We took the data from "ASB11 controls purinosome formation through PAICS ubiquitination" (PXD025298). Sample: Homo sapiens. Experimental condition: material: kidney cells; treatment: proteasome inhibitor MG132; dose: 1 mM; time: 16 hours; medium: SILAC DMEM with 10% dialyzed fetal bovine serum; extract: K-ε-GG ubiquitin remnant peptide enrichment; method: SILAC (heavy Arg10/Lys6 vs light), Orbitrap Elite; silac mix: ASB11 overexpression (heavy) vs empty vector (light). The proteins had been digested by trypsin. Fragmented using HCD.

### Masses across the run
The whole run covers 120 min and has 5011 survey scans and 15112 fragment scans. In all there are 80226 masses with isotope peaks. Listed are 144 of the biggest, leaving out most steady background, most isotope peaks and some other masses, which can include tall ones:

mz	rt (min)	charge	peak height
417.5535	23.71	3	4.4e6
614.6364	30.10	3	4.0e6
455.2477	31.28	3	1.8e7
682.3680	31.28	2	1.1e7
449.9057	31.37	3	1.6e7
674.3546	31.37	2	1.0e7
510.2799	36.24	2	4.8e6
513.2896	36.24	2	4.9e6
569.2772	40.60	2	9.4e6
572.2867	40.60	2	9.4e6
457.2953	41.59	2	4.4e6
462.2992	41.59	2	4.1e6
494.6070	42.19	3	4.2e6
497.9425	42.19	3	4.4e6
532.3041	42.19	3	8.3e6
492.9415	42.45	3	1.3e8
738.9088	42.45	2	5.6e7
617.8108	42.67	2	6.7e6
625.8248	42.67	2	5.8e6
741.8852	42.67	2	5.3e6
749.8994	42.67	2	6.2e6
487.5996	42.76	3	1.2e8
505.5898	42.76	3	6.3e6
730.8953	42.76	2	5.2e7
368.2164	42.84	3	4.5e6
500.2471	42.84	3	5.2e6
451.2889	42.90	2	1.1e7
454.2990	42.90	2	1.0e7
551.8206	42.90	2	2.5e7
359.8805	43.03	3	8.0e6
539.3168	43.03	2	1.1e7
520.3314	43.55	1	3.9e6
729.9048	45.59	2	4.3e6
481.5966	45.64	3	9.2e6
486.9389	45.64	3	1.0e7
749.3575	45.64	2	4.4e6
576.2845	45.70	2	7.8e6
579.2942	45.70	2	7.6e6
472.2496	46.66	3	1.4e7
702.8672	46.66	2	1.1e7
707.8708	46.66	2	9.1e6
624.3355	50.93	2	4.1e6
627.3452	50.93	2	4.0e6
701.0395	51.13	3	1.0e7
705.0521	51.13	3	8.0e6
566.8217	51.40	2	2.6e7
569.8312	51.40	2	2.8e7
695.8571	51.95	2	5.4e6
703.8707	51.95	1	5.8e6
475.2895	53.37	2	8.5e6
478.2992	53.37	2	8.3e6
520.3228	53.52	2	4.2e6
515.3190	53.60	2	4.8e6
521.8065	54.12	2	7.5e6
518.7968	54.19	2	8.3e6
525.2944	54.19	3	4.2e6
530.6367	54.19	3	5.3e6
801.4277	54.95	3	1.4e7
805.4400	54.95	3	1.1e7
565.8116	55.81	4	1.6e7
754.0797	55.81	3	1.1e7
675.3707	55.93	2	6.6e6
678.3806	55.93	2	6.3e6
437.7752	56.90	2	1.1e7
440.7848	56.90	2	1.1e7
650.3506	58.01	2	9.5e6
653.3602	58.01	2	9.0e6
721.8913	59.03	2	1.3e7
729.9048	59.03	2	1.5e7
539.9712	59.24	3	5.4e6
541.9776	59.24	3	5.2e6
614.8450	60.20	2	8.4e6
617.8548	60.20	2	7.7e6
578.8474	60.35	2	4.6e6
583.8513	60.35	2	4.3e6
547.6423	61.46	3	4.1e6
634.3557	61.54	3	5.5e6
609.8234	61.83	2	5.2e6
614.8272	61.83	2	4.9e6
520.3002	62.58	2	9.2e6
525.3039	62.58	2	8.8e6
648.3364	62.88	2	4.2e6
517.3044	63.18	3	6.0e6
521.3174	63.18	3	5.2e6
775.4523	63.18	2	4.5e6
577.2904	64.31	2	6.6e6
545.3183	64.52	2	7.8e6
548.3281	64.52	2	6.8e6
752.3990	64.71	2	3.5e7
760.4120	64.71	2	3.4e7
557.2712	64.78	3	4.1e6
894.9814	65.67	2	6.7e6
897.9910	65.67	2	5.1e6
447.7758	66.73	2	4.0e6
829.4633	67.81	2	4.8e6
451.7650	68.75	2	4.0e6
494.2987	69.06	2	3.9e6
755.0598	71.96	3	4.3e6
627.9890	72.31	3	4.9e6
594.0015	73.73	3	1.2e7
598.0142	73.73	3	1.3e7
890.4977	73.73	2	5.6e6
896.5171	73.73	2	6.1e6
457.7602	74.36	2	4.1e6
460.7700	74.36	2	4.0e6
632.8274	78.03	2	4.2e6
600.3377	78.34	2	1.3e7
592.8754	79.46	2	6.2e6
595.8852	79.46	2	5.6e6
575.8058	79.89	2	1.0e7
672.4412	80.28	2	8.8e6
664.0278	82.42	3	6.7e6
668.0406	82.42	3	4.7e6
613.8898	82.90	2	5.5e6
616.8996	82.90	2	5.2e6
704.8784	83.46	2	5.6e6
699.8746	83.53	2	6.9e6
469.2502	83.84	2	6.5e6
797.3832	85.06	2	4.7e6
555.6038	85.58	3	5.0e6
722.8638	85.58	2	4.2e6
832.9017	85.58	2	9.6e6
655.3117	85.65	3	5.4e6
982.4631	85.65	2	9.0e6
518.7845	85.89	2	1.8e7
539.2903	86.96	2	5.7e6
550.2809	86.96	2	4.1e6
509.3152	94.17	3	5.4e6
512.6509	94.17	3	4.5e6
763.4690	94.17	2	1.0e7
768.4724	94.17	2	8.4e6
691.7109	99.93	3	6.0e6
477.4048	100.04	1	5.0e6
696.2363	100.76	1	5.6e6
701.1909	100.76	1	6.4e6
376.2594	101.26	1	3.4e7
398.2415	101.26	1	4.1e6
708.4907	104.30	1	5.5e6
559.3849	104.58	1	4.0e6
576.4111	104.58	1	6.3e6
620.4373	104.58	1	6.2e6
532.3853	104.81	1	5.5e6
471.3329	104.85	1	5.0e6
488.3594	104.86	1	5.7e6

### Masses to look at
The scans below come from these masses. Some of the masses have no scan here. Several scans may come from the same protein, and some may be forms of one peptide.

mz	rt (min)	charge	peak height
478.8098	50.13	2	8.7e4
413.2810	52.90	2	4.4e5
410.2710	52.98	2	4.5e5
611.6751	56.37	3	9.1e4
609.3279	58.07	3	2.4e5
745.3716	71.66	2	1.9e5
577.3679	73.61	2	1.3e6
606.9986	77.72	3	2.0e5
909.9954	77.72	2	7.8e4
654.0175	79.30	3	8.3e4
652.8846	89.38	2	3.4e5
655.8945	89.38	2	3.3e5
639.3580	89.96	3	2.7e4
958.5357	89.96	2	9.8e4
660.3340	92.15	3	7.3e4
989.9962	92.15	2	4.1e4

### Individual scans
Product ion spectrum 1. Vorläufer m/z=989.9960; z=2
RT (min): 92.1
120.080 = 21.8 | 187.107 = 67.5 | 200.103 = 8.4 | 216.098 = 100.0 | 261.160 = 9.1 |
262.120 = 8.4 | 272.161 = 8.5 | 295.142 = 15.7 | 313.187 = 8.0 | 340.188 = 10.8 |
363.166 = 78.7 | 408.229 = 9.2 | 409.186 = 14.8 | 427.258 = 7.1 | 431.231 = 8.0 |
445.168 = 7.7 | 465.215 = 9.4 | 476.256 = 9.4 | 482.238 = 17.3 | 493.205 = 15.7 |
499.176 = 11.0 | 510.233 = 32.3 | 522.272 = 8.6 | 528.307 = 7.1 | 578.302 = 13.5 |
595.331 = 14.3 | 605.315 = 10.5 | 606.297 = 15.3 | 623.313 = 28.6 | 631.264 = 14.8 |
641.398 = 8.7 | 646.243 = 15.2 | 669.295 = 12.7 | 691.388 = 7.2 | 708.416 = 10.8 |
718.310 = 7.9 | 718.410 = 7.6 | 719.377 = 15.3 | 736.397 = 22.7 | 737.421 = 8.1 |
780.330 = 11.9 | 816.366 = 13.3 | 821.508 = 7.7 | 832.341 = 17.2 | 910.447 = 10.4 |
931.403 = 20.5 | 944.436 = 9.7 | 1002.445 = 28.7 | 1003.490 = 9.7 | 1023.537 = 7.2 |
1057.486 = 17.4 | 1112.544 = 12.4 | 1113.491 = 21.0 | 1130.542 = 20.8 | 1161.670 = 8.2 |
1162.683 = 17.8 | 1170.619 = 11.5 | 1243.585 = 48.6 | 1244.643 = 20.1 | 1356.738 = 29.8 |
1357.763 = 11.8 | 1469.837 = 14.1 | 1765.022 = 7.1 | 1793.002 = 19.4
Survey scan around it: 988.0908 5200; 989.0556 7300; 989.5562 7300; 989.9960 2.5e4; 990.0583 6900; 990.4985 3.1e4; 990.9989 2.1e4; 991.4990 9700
Peak annotations: 187.107: y2+ +PA; 631.264: y5+ +HC(cam)F; 832.341: y7+ +NS; 931.403: y8+ +V; 1002.445: y9+ +A; 1243.585: y11+ +LQ; 216.098: b2+ +TN; 363.166: b3+ +F; 510.233: b4+ +F; 623.313: b5+ +L; 736.397: b6+ +L; 493.205: b4-NH3+; 605.315: b5-H2O+; 606.297: b5-NH3+; 719.377: b6-NH3+; 482.238: a4+; 595.331: a5+; 708.416: a6+; 200.103: int(QA); 261.160: int(FL); 262.120: int(NF); 295.142: int(FF); 313.187: int(LQA); 408.229: int(FFL); 409.186: int(NFF); 445.168: int(HC(cam)F); 499.176: int(NSHC(cam)); 522.272: int(NFFL); 120.080: imm F
ID: TNFFLLLQAVNSHC(cam)FPA
Confidence in the match: 0.99
Competing matches: none

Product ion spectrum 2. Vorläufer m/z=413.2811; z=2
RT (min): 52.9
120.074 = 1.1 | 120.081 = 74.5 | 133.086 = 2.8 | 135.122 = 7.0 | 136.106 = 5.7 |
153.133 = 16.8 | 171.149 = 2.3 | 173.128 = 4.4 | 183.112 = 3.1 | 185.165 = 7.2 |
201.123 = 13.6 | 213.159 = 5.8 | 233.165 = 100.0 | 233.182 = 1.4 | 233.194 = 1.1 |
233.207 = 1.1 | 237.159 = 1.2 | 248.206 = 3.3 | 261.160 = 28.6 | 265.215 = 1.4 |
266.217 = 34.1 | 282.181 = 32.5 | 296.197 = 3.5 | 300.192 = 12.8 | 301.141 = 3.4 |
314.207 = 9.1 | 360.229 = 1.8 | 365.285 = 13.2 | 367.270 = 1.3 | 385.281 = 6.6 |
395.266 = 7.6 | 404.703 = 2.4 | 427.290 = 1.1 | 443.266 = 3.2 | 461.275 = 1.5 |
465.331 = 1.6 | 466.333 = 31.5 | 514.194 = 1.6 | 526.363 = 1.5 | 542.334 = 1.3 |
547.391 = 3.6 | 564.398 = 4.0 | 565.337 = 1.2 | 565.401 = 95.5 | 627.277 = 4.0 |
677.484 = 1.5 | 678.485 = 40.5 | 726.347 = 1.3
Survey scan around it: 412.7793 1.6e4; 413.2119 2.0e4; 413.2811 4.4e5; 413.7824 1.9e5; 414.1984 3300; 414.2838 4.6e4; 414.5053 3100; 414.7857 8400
Peak annotations: 153.133: y1+ +K(+6); 266.217: y2+ +I; 365.285: y3+ +V; 466.333: y4+ +T; 565.401: y5+ +V; 678.485: y6+ +L; 261.160: b2+ +FL; 360.229: b3+ +V; 461.275: b4+ +T; 135.122: y1-H2O+; 136.106: y1-NH3+; 248.206: y2-H2O+; 547.391: y5-H2O+; 443.266: b4-H2O+; 542.334: b5-H2O+; 233.165: a2+; 173.128: int(VT-CO); 183.112: int(VT-H2O); 185.165: int(LV-CO); 201.123: int(VT); 213.159: int(LV); 282.181: int(VTV-H2O); 296.197: int(LVT-H2O); 300.192: int(VTV); 314.207: int(LVT); 120.081: imm F
ID: FLVTVIK(+6)
Confidence in the match: 0.99
Competing matches: none

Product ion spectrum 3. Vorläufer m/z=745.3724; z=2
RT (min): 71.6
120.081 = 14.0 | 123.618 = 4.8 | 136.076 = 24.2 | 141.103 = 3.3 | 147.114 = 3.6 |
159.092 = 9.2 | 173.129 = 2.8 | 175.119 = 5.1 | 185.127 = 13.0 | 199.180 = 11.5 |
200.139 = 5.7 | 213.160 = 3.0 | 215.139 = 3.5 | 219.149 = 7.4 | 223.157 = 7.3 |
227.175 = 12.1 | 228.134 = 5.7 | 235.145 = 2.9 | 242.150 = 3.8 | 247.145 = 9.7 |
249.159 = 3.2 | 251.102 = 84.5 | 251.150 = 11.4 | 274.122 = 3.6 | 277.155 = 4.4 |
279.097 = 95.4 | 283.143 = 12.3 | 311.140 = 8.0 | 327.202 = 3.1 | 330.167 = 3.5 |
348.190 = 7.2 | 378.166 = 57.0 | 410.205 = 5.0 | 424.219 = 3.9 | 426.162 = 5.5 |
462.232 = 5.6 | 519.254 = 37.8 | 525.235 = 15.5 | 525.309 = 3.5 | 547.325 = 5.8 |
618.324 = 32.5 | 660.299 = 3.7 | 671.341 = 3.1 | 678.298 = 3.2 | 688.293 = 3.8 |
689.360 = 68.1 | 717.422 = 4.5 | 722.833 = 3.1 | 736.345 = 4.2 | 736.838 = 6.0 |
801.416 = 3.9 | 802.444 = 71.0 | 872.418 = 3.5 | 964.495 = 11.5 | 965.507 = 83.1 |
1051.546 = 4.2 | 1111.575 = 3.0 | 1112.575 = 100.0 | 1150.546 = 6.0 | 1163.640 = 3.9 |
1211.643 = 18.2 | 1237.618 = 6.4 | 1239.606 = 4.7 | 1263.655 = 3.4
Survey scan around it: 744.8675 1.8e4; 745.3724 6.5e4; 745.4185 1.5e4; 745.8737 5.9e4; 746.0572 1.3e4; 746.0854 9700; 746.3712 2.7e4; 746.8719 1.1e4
Peak annotations: 185.127: y1+ +R(+10); 348.190: y2+ +Y; 462.232: y3+ +N; 519.254: y4+ +G; 618.324: y5+ +V; 689.360: y6+ +A; 802.444: y7+ +L; 965.507: y8+ +Y; 1112.575: y9+ +F; 1211.643: y10+ +V; 279.097: b2+ +DY; 378.166: b3+ +V; 525.235: b4+ +F; 688.293: b5+ +Y; 872.418: b7+ +LA; 251.102: a2+; 660.299: a5+; 219.149: int(VF-CO); 228.134: int(AVG); 247.145: int(VF); 249.159: int(YL-CO); 277.155: int(YL); 283.143: int(FY-CO); 311.140: int(FY); 410.205: int(YVF); 424.219: int(FYL); 120.081: imm F; 136.076: imm Y
ID: DYVFYLAVGNYR(+10)
Confidence in the match: 0.99
Competing matches: none

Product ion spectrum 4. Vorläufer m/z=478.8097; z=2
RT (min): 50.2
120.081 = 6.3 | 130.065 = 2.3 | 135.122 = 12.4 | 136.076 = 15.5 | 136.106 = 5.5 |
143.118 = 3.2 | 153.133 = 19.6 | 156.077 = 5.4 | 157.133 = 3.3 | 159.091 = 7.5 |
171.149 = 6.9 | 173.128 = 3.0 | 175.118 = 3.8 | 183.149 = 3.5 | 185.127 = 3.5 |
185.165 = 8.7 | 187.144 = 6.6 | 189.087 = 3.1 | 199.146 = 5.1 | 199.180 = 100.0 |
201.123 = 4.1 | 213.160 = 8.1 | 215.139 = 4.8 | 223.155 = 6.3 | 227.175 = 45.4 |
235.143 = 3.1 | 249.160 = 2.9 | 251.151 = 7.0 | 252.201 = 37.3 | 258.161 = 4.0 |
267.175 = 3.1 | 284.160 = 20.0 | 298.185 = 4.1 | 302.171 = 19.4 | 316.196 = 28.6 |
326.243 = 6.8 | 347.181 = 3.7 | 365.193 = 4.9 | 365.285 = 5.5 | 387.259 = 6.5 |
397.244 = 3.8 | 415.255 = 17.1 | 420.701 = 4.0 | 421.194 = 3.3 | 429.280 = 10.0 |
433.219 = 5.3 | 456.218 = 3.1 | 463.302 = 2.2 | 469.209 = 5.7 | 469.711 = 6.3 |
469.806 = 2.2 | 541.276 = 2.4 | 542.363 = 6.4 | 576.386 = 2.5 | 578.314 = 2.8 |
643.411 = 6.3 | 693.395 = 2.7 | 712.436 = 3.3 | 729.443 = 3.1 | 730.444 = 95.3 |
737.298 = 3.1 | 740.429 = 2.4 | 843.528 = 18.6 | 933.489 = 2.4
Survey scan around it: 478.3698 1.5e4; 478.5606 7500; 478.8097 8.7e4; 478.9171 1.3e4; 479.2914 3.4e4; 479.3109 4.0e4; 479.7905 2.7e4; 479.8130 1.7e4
Peak annotations: 153.133: y1+ +K(+6); 316.196: y2+ +Y; 429.280: y3+ +I; 542.363: y4+ +L; 643.411: y5+ +T; 730.444: y6+ +S; 843.528: y7+ +I; 227.175: b2+ +LI; 415.255: b4+ +ST; 135.122: y1-H2O+; 136.106: y1-NH3+; 298.185: y2-H2O+; 712.436: y6-H2O+; 397.244: b4-H2O+; 199.180: a2+; 387.259: a4+; 469.806: precursor-H2O++; 173.128: int(IS-CO); 187.144: int(TL-CO); 189.087: int(ST); 201.123: int(IS); 215.139: int(TL); 284.160: int(IST-H2O); 302.171: int(IST); 136.076: imm Y
ID: LISTLIYK(+6)
Confidence in the match: 0.99
Competing matches: none

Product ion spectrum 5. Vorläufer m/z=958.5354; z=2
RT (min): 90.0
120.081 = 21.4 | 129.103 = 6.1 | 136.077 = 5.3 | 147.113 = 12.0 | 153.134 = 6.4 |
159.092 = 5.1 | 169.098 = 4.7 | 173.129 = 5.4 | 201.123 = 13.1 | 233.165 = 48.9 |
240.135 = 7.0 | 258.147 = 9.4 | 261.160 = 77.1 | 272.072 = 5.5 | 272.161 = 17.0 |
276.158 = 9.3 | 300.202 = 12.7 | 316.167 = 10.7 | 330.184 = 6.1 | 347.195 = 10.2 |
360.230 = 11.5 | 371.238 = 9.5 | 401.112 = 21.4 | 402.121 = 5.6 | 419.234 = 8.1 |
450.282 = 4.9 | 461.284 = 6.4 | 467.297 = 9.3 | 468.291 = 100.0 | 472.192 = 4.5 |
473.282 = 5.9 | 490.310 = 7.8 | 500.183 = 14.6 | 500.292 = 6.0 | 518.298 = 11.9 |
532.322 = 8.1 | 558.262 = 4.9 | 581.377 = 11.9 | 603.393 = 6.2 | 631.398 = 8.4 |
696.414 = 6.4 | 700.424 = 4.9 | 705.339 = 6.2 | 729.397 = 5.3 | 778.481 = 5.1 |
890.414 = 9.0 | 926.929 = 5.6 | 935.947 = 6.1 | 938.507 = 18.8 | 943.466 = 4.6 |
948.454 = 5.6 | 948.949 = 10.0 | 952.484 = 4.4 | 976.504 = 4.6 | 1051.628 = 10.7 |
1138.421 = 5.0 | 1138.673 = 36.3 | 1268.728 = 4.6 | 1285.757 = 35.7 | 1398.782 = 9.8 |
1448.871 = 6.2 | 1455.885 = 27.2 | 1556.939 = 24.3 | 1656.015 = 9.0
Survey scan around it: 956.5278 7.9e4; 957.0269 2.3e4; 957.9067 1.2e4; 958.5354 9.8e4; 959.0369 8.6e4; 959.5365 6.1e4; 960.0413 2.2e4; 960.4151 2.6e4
Peak annotations: 153.134: y1+ +K(+6); 300.202: y2+ +F; 371.238: y3+ +A; 468.291: y4+ +P; 581.377: y5+ +I; 696.414: y6+ +D; 938.507: y8+ +NQ; 1398.782: y12+; 261.160: b2+ +LF; 360.230: b3+ +V; 461.284: b4+ +T; 518.298: b5+ +G; 631.398: b6+ +L; 450.282: y4-H2O+; 500.292: b5-H2O+; 233.165: a2+; 490.310: a5+; 603.393: a6+; 169.098: int(PA); 173.129: int(VT-CO); 201.123: int(VT); 240.135: int(VTG-H2O); 258.147: int(VTG); 272.161: int(TGL); 316.167: int(PAF); 419.234: int(TGLF); 120.081: imm F
ID: LFVTGLFSLNQDIPAFK(+6)
Confidence in the match: 0.99
Competing matches: none

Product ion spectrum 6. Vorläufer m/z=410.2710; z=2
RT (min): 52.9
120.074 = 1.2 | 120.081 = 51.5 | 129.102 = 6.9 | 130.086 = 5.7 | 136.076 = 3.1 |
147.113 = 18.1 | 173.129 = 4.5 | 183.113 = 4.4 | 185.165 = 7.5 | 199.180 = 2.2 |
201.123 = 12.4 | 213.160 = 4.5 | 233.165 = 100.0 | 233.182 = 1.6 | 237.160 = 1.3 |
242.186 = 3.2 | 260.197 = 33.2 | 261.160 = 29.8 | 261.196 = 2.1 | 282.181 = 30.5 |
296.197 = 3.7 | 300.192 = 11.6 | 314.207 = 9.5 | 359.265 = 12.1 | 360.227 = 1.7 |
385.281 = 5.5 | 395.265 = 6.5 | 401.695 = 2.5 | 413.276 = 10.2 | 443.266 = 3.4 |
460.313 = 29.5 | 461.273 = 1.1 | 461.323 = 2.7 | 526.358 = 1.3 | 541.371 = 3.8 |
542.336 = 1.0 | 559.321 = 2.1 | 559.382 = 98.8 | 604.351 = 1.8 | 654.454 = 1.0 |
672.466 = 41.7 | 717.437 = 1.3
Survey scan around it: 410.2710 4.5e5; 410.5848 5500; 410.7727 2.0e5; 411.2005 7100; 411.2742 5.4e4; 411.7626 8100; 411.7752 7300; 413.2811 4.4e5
Compared with scan 2, the neutral mass is about 6.02 Da lighter. Shared peaks include that scan's b2+, b3+ and b4+. Moved by the same mass: scan 2's y1+ to 147.113, y2+ to 260.197, y3+ to 359.265, y4+ to 460.313, y5+ to 559.382.
Peak annotations: 147.113: y1+ +K; 260.197: y2+ +I; 359.265: y3+ +V; 460.313: y4+ +T; 559.382: y5+ +V; 672.466: y6+ +L; 261.160: b2+ +FL; 360.227: b3+ +V; 461.273: b4+ +T; 129.102: y1-H2O+; 130.086: y1-NH3+; 242.186: y2-H2O+; 541.371: y5-H2O+; 654.454: y6-H2O+; 443.266: b4-H2O+; 542.336: b5-H2O+; 233.165: a2+; 173.129: int(VT-CO); 183.113: int(VT-H2O); 185.165: int(LV-CO); 201.123: int(VT); 213.160: int(LV); 282.181: int(VTV-H2O); 296.197: int(LVT-H2O); 300.192: int(VTV); 314.207: int(LVT); 413.276: int(LVTV); 120.081: imm F; 261.196: y2+ 13C; 461.323: y4+ 13C
ID: FLVTVIK
Confidence in the match: 0.99
Competing matches: none

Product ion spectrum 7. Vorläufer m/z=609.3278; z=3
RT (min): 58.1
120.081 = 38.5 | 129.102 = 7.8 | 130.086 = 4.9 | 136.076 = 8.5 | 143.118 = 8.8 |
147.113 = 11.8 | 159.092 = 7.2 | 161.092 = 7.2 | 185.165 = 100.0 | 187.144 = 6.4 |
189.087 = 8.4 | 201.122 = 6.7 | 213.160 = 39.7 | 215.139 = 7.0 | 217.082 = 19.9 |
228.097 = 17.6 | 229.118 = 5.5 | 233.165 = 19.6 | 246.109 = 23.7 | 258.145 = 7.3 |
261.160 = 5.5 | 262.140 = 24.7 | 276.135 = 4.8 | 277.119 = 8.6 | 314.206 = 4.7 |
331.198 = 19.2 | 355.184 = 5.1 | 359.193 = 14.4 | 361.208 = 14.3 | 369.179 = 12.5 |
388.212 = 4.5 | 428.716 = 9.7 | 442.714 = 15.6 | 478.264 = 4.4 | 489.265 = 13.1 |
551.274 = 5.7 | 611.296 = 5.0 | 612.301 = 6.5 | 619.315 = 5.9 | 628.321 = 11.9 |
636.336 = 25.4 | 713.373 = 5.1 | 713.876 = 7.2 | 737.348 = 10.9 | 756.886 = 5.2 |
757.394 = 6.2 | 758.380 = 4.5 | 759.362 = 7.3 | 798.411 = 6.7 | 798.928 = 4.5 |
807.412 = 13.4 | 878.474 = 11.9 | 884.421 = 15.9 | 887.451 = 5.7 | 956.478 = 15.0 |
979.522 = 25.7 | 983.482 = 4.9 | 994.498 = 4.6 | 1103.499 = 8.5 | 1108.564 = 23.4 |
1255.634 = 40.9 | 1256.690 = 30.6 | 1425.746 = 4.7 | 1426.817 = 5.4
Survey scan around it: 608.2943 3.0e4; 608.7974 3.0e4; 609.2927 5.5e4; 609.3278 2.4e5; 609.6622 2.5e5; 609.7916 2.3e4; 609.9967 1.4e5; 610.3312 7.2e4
Peak annotations: 147.113: y1+ +K; 262.140: y2+ +D; 361.208: y3+ +V; 489.265: y4+ +Q; 636.336: y5+ +F; 878.474: y6+ +K(gg); 979.522: y7+ +T; 1108.564: y8+ +E; 1255.634: y9+ +F; 628.321: y9++; 1425.746: y11+ +GI; 713.373: y11++; 756.886: y12++ +S; 807.412: y13++ +T; 213.160: b2+ +VL; 314.206: b3+ +T; 129.102: y1-H2O+; 130.086: y1-NH3+; 619.315: y5-NH3+; 798.411: y13-H2O++; 185.165: a2+; 161.092: int(TS-CO); 187.144: int(LT-CO); 189.087: int(TS); 215.139: int(LT); 228.097: int(TSG-H2O); 233.165: int(IF-CO); 246.109: int(TSG); 258.145: int(SGI); 261.160: int(IF); 276.135: int(FQ); 277.119: int(FE); 359.193: int(LTSG); 120.081: imm F; 713.876: y11++ 13C; 757.394: y12++ 13C
ID: VLTSGIFETK(gg)FQVDK
Confidence in the match: 0.99
Competing matches: none

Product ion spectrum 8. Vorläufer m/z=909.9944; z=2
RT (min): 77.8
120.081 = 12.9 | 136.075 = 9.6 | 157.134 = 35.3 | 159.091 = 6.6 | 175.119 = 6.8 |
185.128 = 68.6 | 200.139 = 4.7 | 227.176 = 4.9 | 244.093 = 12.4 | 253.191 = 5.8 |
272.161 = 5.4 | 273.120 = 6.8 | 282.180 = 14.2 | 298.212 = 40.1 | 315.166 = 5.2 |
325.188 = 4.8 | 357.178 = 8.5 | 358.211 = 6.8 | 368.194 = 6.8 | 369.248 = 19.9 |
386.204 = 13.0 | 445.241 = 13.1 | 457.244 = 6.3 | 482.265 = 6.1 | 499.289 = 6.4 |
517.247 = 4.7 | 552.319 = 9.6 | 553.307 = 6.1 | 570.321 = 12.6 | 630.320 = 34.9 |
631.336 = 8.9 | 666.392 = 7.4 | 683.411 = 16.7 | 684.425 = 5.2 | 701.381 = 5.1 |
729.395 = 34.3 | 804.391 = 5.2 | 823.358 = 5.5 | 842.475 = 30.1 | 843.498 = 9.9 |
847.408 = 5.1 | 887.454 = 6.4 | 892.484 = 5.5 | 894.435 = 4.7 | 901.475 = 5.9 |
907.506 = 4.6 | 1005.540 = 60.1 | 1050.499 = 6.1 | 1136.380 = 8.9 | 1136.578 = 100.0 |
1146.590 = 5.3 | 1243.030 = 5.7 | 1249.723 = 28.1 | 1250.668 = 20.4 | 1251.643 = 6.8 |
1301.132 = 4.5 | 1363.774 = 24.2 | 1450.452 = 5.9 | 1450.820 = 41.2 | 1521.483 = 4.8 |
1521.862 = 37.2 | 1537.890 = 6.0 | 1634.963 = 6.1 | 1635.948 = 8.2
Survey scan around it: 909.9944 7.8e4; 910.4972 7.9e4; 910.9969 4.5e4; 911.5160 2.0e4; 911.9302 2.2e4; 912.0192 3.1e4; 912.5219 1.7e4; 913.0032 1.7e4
Peak annotations: 282.180: y2+ +PR(+10); 445.241: y3+ +Y; 630.320: y5+ +GQ; 729.395: y6+ +V; 842.475: y7+ +I; 1005.540: y8+ +Y; 1136.578: y9+ +M; 185.128: b2+ +AI; 298.212: b3+ +I; 369.248: b4+ +A; 570.321: b6+ +SN; 683.411: b7+ +I; 552.319: b6-H2O+; 553.307: b6-NH3+; 666.392: b7-NH3+; 157.134: a2+; 901.475: precursor-NH3++; 227.176: int(II); 272.161: int(IAS); 273.120: int(ASN); 315.166: int(SNI); 386.204: int(IASN); 136.075: imm Y; 684.425: b7+ 13C
ID: AIIASNIMYIVGQYPR(+10)
Confidence in the match: 0.99
Competing matches: none

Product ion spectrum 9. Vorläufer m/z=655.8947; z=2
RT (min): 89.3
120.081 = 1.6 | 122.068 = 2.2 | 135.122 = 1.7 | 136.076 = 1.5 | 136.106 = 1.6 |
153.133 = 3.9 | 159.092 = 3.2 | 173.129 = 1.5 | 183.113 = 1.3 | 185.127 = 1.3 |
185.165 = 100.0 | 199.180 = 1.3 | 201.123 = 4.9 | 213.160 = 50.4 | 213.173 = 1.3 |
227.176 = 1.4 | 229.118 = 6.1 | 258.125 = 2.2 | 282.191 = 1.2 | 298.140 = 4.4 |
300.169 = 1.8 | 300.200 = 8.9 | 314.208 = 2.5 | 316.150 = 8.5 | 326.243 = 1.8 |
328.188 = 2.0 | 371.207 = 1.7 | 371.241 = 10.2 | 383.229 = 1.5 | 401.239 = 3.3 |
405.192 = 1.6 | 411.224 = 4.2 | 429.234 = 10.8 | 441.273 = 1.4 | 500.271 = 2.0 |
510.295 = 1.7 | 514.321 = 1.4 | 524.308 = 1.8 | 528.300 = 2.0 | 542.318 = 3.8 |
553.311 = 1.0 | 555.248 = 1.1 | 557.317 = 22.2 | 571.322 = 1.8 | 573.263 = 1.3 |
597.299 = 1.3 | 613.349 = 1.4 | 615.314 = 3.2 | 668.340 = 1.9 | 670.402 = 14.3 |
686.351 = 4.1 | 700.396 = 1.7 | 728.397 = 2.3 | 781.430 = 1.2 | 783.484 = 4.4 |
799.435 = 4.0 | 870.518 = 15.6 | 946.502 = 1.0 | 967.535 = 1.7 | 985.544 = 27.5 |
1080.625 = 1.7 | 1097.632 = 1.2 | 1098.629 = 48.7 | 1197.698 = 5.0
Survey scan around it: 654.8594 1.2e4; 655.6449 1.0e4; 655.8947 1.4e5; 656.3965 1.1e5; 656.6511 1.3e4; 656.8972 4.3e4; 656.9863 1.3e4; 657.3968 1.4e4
Peak annotations: 153.133: y1+ +K(+6); 300.200: y2+ +F; 371.241: y3+ +A; 557.317: y4+ +W; 670.402: y5+ +I; 783.484: y6+ +I; 870.518: y7+ +S; 985.544: y8+ +D; 1098.629: y9+ +L; 1197.698: y10+ +V; 213.160: b2+ +LV; 326.243: b3+ +L; 441.273: b4+ +D; 528.300: b5+ +S; 135.122: y1-H2O+; 136.106: y1-NH3+; 282.191: y2-H2O+; 967.535: y8-H2O+; 1080.625: y9-H2O+; 510.295: b5-H2O+; 185.165: a2+; 173.129: int(SI-CO); 183.113: int(SI-H2O); 199.180: int(II-CO); 201.123: int(SI); 227.176: int(II); 229.118: int(LD); 258.125: int(WA); 298.140: int(LDS-H2O); 300.169: int(IW); 314.208: int(SII); 316.150: int(LDS); 328.188: int(VLD); 371.207: int(IWA); 405.192: int(WAF); 429.234: int(LDSI); 120.081: imm F; 159.092: imm W
ID: LVLDSIIWAFK(+6)
Confidence in the match: 0.99
Competing matches: none

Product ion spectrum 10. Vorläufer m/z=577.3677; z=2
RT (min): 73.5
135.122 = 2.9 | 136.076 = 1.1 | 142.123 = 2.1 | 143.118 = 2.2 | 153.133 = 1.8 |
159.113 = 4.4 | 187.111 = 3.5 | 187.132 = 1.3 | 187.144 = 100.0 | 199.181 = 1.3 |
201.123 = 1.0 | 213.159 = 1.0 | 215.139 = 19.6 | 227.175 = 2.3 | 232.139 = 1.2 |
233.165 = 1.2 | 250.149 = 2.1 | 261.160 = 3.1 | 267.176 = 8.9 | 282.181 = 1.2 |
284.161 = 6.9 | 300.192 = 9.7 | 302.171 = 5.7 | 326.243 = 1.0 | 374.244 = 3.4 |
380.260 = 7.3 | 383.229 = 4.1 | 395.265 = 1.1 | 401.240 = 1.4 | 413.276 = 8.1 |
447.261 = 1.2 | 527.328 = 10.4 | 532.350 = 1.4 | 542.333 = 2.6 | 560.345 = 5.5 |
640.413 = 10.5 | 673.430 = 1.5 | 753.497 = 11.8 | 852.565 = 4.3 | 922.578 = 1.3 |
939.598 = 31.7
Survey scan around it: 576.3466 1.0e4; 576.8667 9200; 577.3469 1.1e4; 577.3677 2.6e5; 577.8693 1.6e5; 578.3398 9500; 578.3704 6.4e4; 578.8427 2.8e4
Peak annotations: 153.133: y1+ +K(+6); 267.176: y2+ +N; 380.260: y3+ +L; 527.328: y4+ +F; 640.413: y5+ +L; 753.497: y6+ +I; 852.565: y7+ +V; 939.598: y8+ +S; 215.139: b2+ +TI; 302.171: b3+ +S; 401.240: b4+ +V; 135.122: y1-H2O+; 250.149: y2-NH3+; 922.578: y8-NH3+; 284.161: b3-H2O+; 383.229: b4-H2O+; 187.144: a2+; 159.113: int(SV-CO); 187.111: int(SV); 199.181: int(IL-CO); 201.123: int(IS); 213.159: int(VI); 227.175: int(IL); 233.165: int(LF-CO); 261.160: int(LF); 282.181: int(ISV-H2O); 300.192: int(ISV); 326.243: int(VIL); 374.244: int(ILF); 413.276: int(ISVI)
ID: TISVILFLNK(+6)
Confidence in the match: 0.99
Competing matches: none

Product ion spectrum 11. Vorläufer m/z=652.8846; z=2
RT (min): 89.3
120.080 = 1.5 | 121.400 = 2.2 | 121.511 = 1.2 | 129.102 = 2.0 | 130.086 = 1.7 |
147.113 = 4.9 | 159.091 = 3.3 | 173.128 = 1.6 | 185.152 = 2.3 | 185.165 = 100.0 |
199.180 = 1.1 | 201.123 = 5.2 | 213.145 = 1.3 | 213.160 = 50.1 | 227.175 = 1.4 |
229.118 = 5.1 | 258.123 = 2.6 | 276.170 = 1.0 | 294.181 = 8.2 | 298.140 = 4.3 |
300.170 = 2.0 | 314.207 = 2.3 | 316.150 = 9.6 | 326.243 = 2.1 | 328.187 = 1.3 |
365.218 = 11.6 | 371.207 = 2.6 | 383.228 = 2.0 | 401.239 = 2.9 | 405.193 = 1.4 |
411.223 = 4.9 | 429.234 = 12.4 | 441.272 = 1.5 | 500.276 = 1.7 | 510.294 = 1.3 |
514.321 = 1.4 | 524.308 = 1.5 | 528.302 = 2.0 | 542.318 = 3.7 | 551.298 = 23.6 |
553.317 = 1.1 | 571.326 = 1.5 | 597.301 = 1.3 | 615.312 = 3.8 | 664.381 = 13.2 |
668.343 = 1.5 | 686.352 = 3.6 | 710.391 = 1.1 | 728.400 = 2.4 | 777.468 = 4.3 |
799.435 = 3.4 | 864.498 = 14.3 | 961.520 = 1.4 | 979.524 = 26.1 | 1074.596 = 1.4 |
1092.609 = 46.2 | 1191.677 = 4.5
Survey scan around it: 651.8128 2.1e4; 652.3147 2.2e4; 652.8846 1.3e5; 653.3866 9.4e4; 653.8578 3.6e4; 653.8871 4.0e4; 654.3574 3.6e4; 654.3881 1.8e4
Compared with scan 9, this peptide measures about 6.02 Da lighter. Recurring here: scan 9's b2+, b3+, b4+ and b5+. Shifted by that mass: scan 9's y1+ to 147.113, y2+ to 294.181, y3+ to 365.218, y4+ to 551.298, y5+ to 664.381.
Peak annotations: 147.113: y1+ +K; 294.181: y2+ +F; 365.218: y3+ +A; 551.298: y4+ +W; 664.381: y5+ +I; 777.468: y6+ +I; 864.498: y7+ +S; 979.524: y8+ +D; 1092.609: y9+ +L; 1191.677: y10+ +V; 213.160: b2+ +LV; 326.243: b3+ +L; 441.272: b4+ +D; 528.302: b5+ +S; 129.102: y1-H2O+; 130.086: y1-NH3+; 276.170: y2-H2O+; 961.520: y8-H2O+; 1074.596: y9-H2O+; 510.294: b5-H2O+; 185.165: a2+; 173.128: int(SI-CO); 199.180: int(II-CO); 201.123: int(SI); 227.175: int(II); 229.118: int(LD); 258.123: int(WA); 298.140: int(LDS-H2O); 300.170: int(IW); 314.207: int(SII); 316.150: int(LDS); 328.187: int(VLD); 371.207: int(IWA); 405.193: int(WAF); 429.234: int(LDSI); 120.080: imm F; 159.091: imm W
ID: LVLDSIIWAFK
Confidence in the match: 0.99
Competing matches: none

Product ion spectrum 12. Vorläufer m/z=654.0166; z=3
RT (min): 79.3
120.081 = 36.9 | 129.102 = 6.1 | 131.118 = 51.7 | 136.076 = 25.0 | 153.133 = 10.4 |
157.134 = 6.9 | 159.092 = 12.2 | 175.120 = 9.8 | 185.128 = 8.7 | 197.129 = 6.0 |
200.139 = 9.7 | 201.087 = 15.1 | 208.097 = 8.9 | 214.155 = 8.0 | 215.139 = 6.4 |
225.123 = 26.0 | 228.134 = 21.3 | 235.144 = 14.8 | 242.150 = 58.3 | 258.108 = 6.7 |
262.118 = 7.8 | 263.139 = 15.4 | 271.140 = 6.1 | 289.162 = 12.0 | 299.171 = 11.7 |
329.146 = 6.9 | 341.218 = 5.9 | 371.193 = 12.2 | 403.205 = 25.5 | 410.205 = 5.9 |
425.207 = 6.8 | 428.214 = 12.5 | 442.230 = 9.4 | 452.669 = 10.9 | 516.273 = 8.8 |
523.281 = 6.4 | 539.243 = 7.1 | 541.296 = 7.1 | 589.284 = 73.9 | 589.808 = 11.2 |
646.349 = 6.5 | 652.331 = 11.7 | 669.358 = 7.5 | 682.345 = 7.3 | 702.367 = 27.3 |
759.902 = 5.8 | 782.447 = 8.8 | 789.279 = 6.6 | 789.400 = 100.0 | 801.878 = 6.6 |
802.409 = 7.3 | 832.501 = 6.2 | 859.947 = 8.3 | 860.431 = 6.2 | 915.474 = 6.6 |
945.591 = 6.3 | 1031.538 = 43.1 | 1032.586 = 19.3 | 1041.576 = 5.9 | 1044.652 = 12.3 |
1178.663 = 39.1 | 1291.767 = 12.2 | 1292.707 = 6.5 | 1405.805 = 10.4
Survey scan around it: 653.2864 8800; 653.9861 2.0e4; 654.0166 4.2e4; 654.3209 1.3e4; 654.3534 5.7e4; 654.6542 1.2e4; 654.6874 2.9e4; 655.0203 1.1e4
Peak annotations: 175.120: y1+ +R; 289.162: y2+ +N; 403.205: y3+ +N; 589.284: y4+ +W; 702.367: y5+ +I; 789.400: y6+ +S; 1031.538: y7+ +K(gg); 516.273: y7++; 589.808: y8++ +F; 646.349: y9++ +L; 859.947: y13++; 242.150: b2+ +LQ; 371.193: b3+ +E; 442.230: b4+ +A; 669.358: b6+ +LN; 782.447: b7+ +L; 915.474: y14-NH3++; 225.123: b2-NH3+; 425.207: b4-NH3+; 652.331: b6-NH3+; 214.155: a2+; 157.134: int(AL-CO); 185.128: int(AL); 200.139: int(LN-CO); 201.087: int(EA); 228.134: int(LN); 258.108: int(QE); 299.171: int(ALN); 329.146: int(QEA); 341.218: int(LNL); 428.214: int(EALN); 120.081: imm F; 159.092: imm W
ID: LQEALNLFK(gg)SIWNNR
Confidence in the match: 0.99
Competing matches: none

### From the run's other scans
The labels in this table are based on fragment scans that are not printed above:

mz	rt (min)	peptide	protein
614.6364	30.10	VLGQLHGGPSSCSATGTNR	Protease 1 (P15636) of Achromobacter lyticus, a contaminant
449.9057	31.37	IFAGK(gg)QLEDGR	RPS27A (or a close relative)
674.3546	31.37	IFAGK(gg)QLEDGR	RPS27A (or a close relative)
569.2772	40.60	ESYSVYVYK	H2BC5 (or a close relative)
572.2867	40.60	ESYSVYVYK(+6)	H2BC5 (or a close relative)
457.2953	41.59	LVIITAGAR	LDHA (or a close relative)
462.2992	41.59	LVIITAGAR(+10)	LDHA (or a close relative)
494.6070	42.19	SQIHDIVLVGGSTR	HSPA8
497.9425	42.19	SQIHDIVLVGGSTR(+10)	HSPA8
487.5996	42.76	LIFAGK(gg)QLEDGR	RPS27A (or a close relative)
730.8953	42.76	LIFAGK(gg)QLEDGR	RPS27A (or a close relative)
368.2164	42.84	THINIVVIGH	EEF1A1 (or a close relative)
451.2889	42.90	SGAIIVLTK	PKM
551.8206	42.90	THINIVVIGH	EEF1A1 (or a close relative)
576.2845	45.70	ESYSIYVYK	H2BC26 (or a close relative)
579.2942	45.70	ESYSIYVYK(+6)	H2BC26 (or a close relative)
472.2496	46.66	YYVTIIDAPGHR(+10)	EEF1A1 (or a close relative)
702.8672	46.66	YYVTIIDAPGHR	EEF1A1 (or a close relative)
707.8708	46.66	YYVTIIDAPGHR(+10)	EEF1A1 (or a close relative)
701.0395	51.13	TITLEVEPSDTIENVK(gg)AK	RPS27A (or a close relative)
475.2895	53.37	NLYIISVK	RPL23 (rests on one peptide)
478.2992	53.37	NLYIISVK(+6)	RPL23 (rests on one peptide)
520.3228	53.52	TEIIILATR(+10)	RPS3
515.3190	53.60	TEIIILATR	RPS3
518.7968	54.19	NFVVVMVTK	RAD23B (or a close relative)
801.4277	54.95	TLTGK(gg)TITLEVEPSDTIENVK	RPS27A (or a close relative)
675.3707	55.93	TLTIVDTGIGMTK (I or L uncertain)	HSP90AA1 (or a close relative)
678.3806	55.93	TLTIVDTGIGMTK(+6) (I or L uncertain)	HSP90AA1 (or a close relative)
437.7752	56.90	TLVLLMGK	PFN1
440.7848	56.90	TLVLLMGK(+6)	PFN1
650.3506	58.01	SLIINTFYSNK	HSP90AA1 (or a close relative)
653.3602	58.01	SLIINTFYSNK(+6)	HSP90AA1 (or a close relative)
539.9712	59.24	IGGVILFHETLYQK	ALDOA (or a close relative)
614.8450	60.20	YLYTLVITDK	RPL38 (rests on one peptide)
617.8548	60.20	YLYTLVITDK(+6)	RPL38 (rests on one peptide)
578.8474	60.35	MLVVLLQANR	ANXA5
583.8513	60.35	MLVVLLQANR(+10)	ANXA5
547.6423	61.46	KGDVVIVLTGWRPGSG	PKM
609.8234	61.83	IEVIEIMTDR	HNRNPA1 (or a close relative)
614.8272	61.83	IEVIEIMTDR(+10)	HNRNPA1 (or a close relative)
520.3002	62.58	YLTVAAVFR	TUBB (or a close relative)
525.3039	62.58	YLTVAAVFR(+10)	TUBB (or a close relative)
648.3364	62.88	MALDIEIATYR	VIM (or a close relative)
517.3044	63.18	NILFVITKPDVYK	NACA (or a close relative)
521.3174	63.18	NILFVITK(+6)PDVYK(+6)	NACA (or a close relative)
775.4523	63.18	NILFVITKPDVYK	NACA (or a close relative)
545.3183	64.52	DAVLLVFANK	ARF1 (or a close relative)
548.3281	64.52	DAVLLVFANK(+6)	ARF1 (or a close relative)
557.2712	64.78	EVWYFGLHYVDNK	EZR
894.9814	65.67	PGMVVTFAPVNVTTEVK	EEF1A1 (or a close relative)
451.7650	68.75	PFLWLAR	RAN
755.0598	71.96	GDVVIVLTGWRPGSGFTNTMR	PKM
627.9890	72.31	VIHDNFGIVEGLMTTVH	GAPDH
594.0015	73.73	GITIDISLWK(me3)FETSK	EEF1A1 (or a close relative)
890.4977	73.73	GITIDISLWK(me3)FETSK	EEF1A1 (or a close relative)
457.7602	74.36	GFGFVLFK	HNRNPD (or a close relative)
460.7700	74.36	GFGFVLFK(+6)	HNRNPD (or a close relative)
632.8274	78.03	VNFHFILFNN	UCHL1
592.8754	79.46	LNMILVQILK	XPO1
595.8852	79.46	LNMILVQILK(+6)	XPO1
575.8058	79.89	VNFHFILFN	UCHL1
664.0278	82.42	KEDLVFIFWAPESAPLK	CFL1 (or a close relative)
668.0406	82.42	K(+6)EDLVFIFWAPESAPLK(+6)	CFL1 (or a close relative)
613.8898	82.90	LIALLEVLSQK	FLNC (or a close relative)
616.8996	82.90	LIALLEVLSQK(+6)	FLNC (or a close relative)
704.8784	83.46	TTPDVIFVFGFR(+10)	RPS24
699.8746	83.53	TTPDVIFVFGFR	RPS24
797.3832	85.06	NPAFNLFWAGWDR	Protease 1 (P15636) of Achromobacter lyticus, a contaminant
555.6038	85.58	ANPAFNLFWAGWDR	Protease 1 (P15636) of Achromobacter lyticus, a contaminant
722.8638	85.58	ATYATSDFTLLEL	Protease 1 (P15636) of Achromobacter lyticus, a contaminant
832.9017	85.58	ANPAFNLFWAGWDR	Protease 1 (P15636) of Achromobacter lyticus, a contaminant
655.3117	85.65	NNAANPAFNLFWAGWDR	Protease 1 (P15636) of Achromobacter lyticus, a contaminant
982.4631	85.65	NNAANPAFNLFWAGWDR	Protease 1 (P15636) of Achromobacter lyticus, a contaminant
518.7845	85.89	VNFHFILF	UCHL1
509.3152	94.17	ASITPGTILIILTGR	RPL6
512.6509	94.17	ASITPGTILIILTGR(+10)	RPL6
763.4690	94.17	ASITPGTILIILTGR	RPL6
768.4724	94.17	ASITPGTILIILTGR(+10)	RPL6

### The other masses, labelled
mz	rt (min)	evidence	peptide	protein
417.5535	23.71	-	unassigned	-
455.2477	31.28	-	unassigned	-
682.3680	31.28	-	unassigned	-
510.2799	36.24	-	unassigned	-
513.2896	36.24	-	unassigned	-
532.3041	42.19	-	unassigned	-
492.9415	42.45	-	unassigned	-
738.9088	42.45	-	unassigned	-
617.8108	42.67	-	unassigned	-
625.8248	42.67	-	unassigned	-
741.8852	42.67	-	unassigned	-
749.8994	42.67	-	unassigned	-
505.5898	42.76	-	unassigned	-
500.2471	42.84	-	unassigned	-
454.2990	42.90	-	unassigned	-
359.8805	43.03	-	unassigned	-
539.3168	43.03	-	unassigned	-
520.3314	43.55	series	likely a PEG-type polymer or detergent, in a series with steps of C2H4O	-
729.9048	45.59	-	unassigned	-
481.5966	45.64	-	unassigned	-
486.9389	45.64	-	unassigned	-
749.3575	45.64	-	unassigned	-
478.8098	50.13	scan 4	LISTLIYK(+6)	XPO1
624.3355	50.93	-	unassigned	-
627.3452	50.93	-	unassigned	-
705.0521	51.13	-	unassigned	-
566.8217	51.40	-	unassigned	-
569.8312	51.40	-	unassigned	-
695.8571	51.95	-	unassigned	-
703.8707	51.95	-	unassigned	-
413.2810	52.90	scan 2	FLVTVIK(+6)	XPO1
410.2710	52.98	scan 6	FLVTVIK	XPO1
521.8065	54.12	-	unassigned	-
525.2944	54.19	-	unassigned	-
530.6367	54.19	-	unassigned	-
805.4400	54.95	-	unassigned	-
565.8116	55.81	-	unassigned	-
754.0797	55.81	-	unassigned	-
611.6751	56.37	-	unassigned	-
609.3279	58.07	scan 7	VLTSGIFETK(gg)FQVDK	GNAS
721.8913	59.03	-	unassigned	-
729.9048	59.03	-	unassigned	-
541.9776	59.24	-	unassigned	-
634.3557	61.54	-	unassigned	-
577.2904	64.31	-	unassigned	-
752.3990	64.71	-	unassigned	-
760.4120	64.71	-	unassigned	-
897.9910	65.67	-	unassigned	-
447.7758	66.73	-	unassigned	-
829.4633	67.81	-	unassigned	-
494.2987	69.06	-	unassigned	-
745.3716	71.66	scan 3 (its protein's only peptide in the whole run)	DYVFYLAVGNYR(+10)	FIS1 (rests on one peptide)
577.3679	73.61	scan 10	TISVILFLNK(+6)	GNAS
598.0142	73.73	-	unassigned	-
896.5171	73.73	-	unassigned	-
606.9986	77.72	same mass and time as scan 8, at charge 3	AIIASNIMYIVGQYPR(+10)	XPO1
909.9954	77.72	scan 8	AIIASNIMYIVGQYPR(+10)	XPO1
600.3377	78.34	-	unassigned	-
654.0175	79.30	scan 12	LQEALNLFK(gg)SIWNNR	GNAS
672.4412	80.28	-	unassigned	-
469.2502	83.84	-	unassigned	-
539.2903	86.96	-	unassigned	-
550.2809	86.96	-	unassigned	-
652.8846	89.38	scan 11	LVLDSIIWAFK	XPO1
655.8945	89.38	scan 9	LVLDSIIWAFK(+6)	XPO1
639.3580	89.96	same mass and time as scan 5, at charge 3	LFVTGLFSLNQDIPAFK(+6)	XPO1
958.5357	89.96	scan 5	LFVTGLFSLNQDIPAFK(+6)	XPO1
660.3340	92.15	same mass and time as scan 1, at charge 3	TNFFLLLQAVNSHC(cam)FPA	XPO1
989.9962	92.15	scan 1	TNFFLLLQAVNSHC(cam)FPA	XPO1
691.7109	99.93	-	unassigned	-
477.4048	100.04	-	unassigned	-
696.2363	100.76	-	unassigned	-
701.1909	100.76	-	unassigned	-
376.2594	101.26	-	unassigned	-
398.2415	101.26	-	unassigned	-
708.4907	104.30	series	likely a PEG-type polymer or detergent, in a series with steps of C2H4O	-
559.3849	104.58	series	likely a PEG-type polymer or detergent, in a series with steps of C2H4O	-
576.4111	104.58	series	likely a PEG-type polymer or detergent, in a series with steps of C2H4O	-
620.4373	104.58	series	likely a PEG-type polymer or detergent, in a series with steps of C2H4O	-
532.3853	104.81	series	likely a PEG-type polymer or detergent, in a series with steps of C2H4O	-
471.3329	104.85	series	likely a PEG-type polymer or detergent, in a series with steps of C2H4O	-
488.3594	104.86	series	likely a PEG-type polymer or detergent, in a series with steps of C2H4O	-

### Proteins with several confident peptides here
- Scans 1, 2, 4, 5, 6, 8, 9 and 11: 6 peptides of Exportin-1 (XPO1, O14980). These scans cover residues 246-253, 516-522, 538-553, 846-862, 873-883 and 996-1012 of its 1071 residues.
- Scans 7, 10 and 12: 3 peptides of Guanine nucleotide-binding protein G(s) subunit alpha isoforms short (GNAS, P63092). These scans cover residues 202-216, 266-280 and 284-293 of its 394 residues.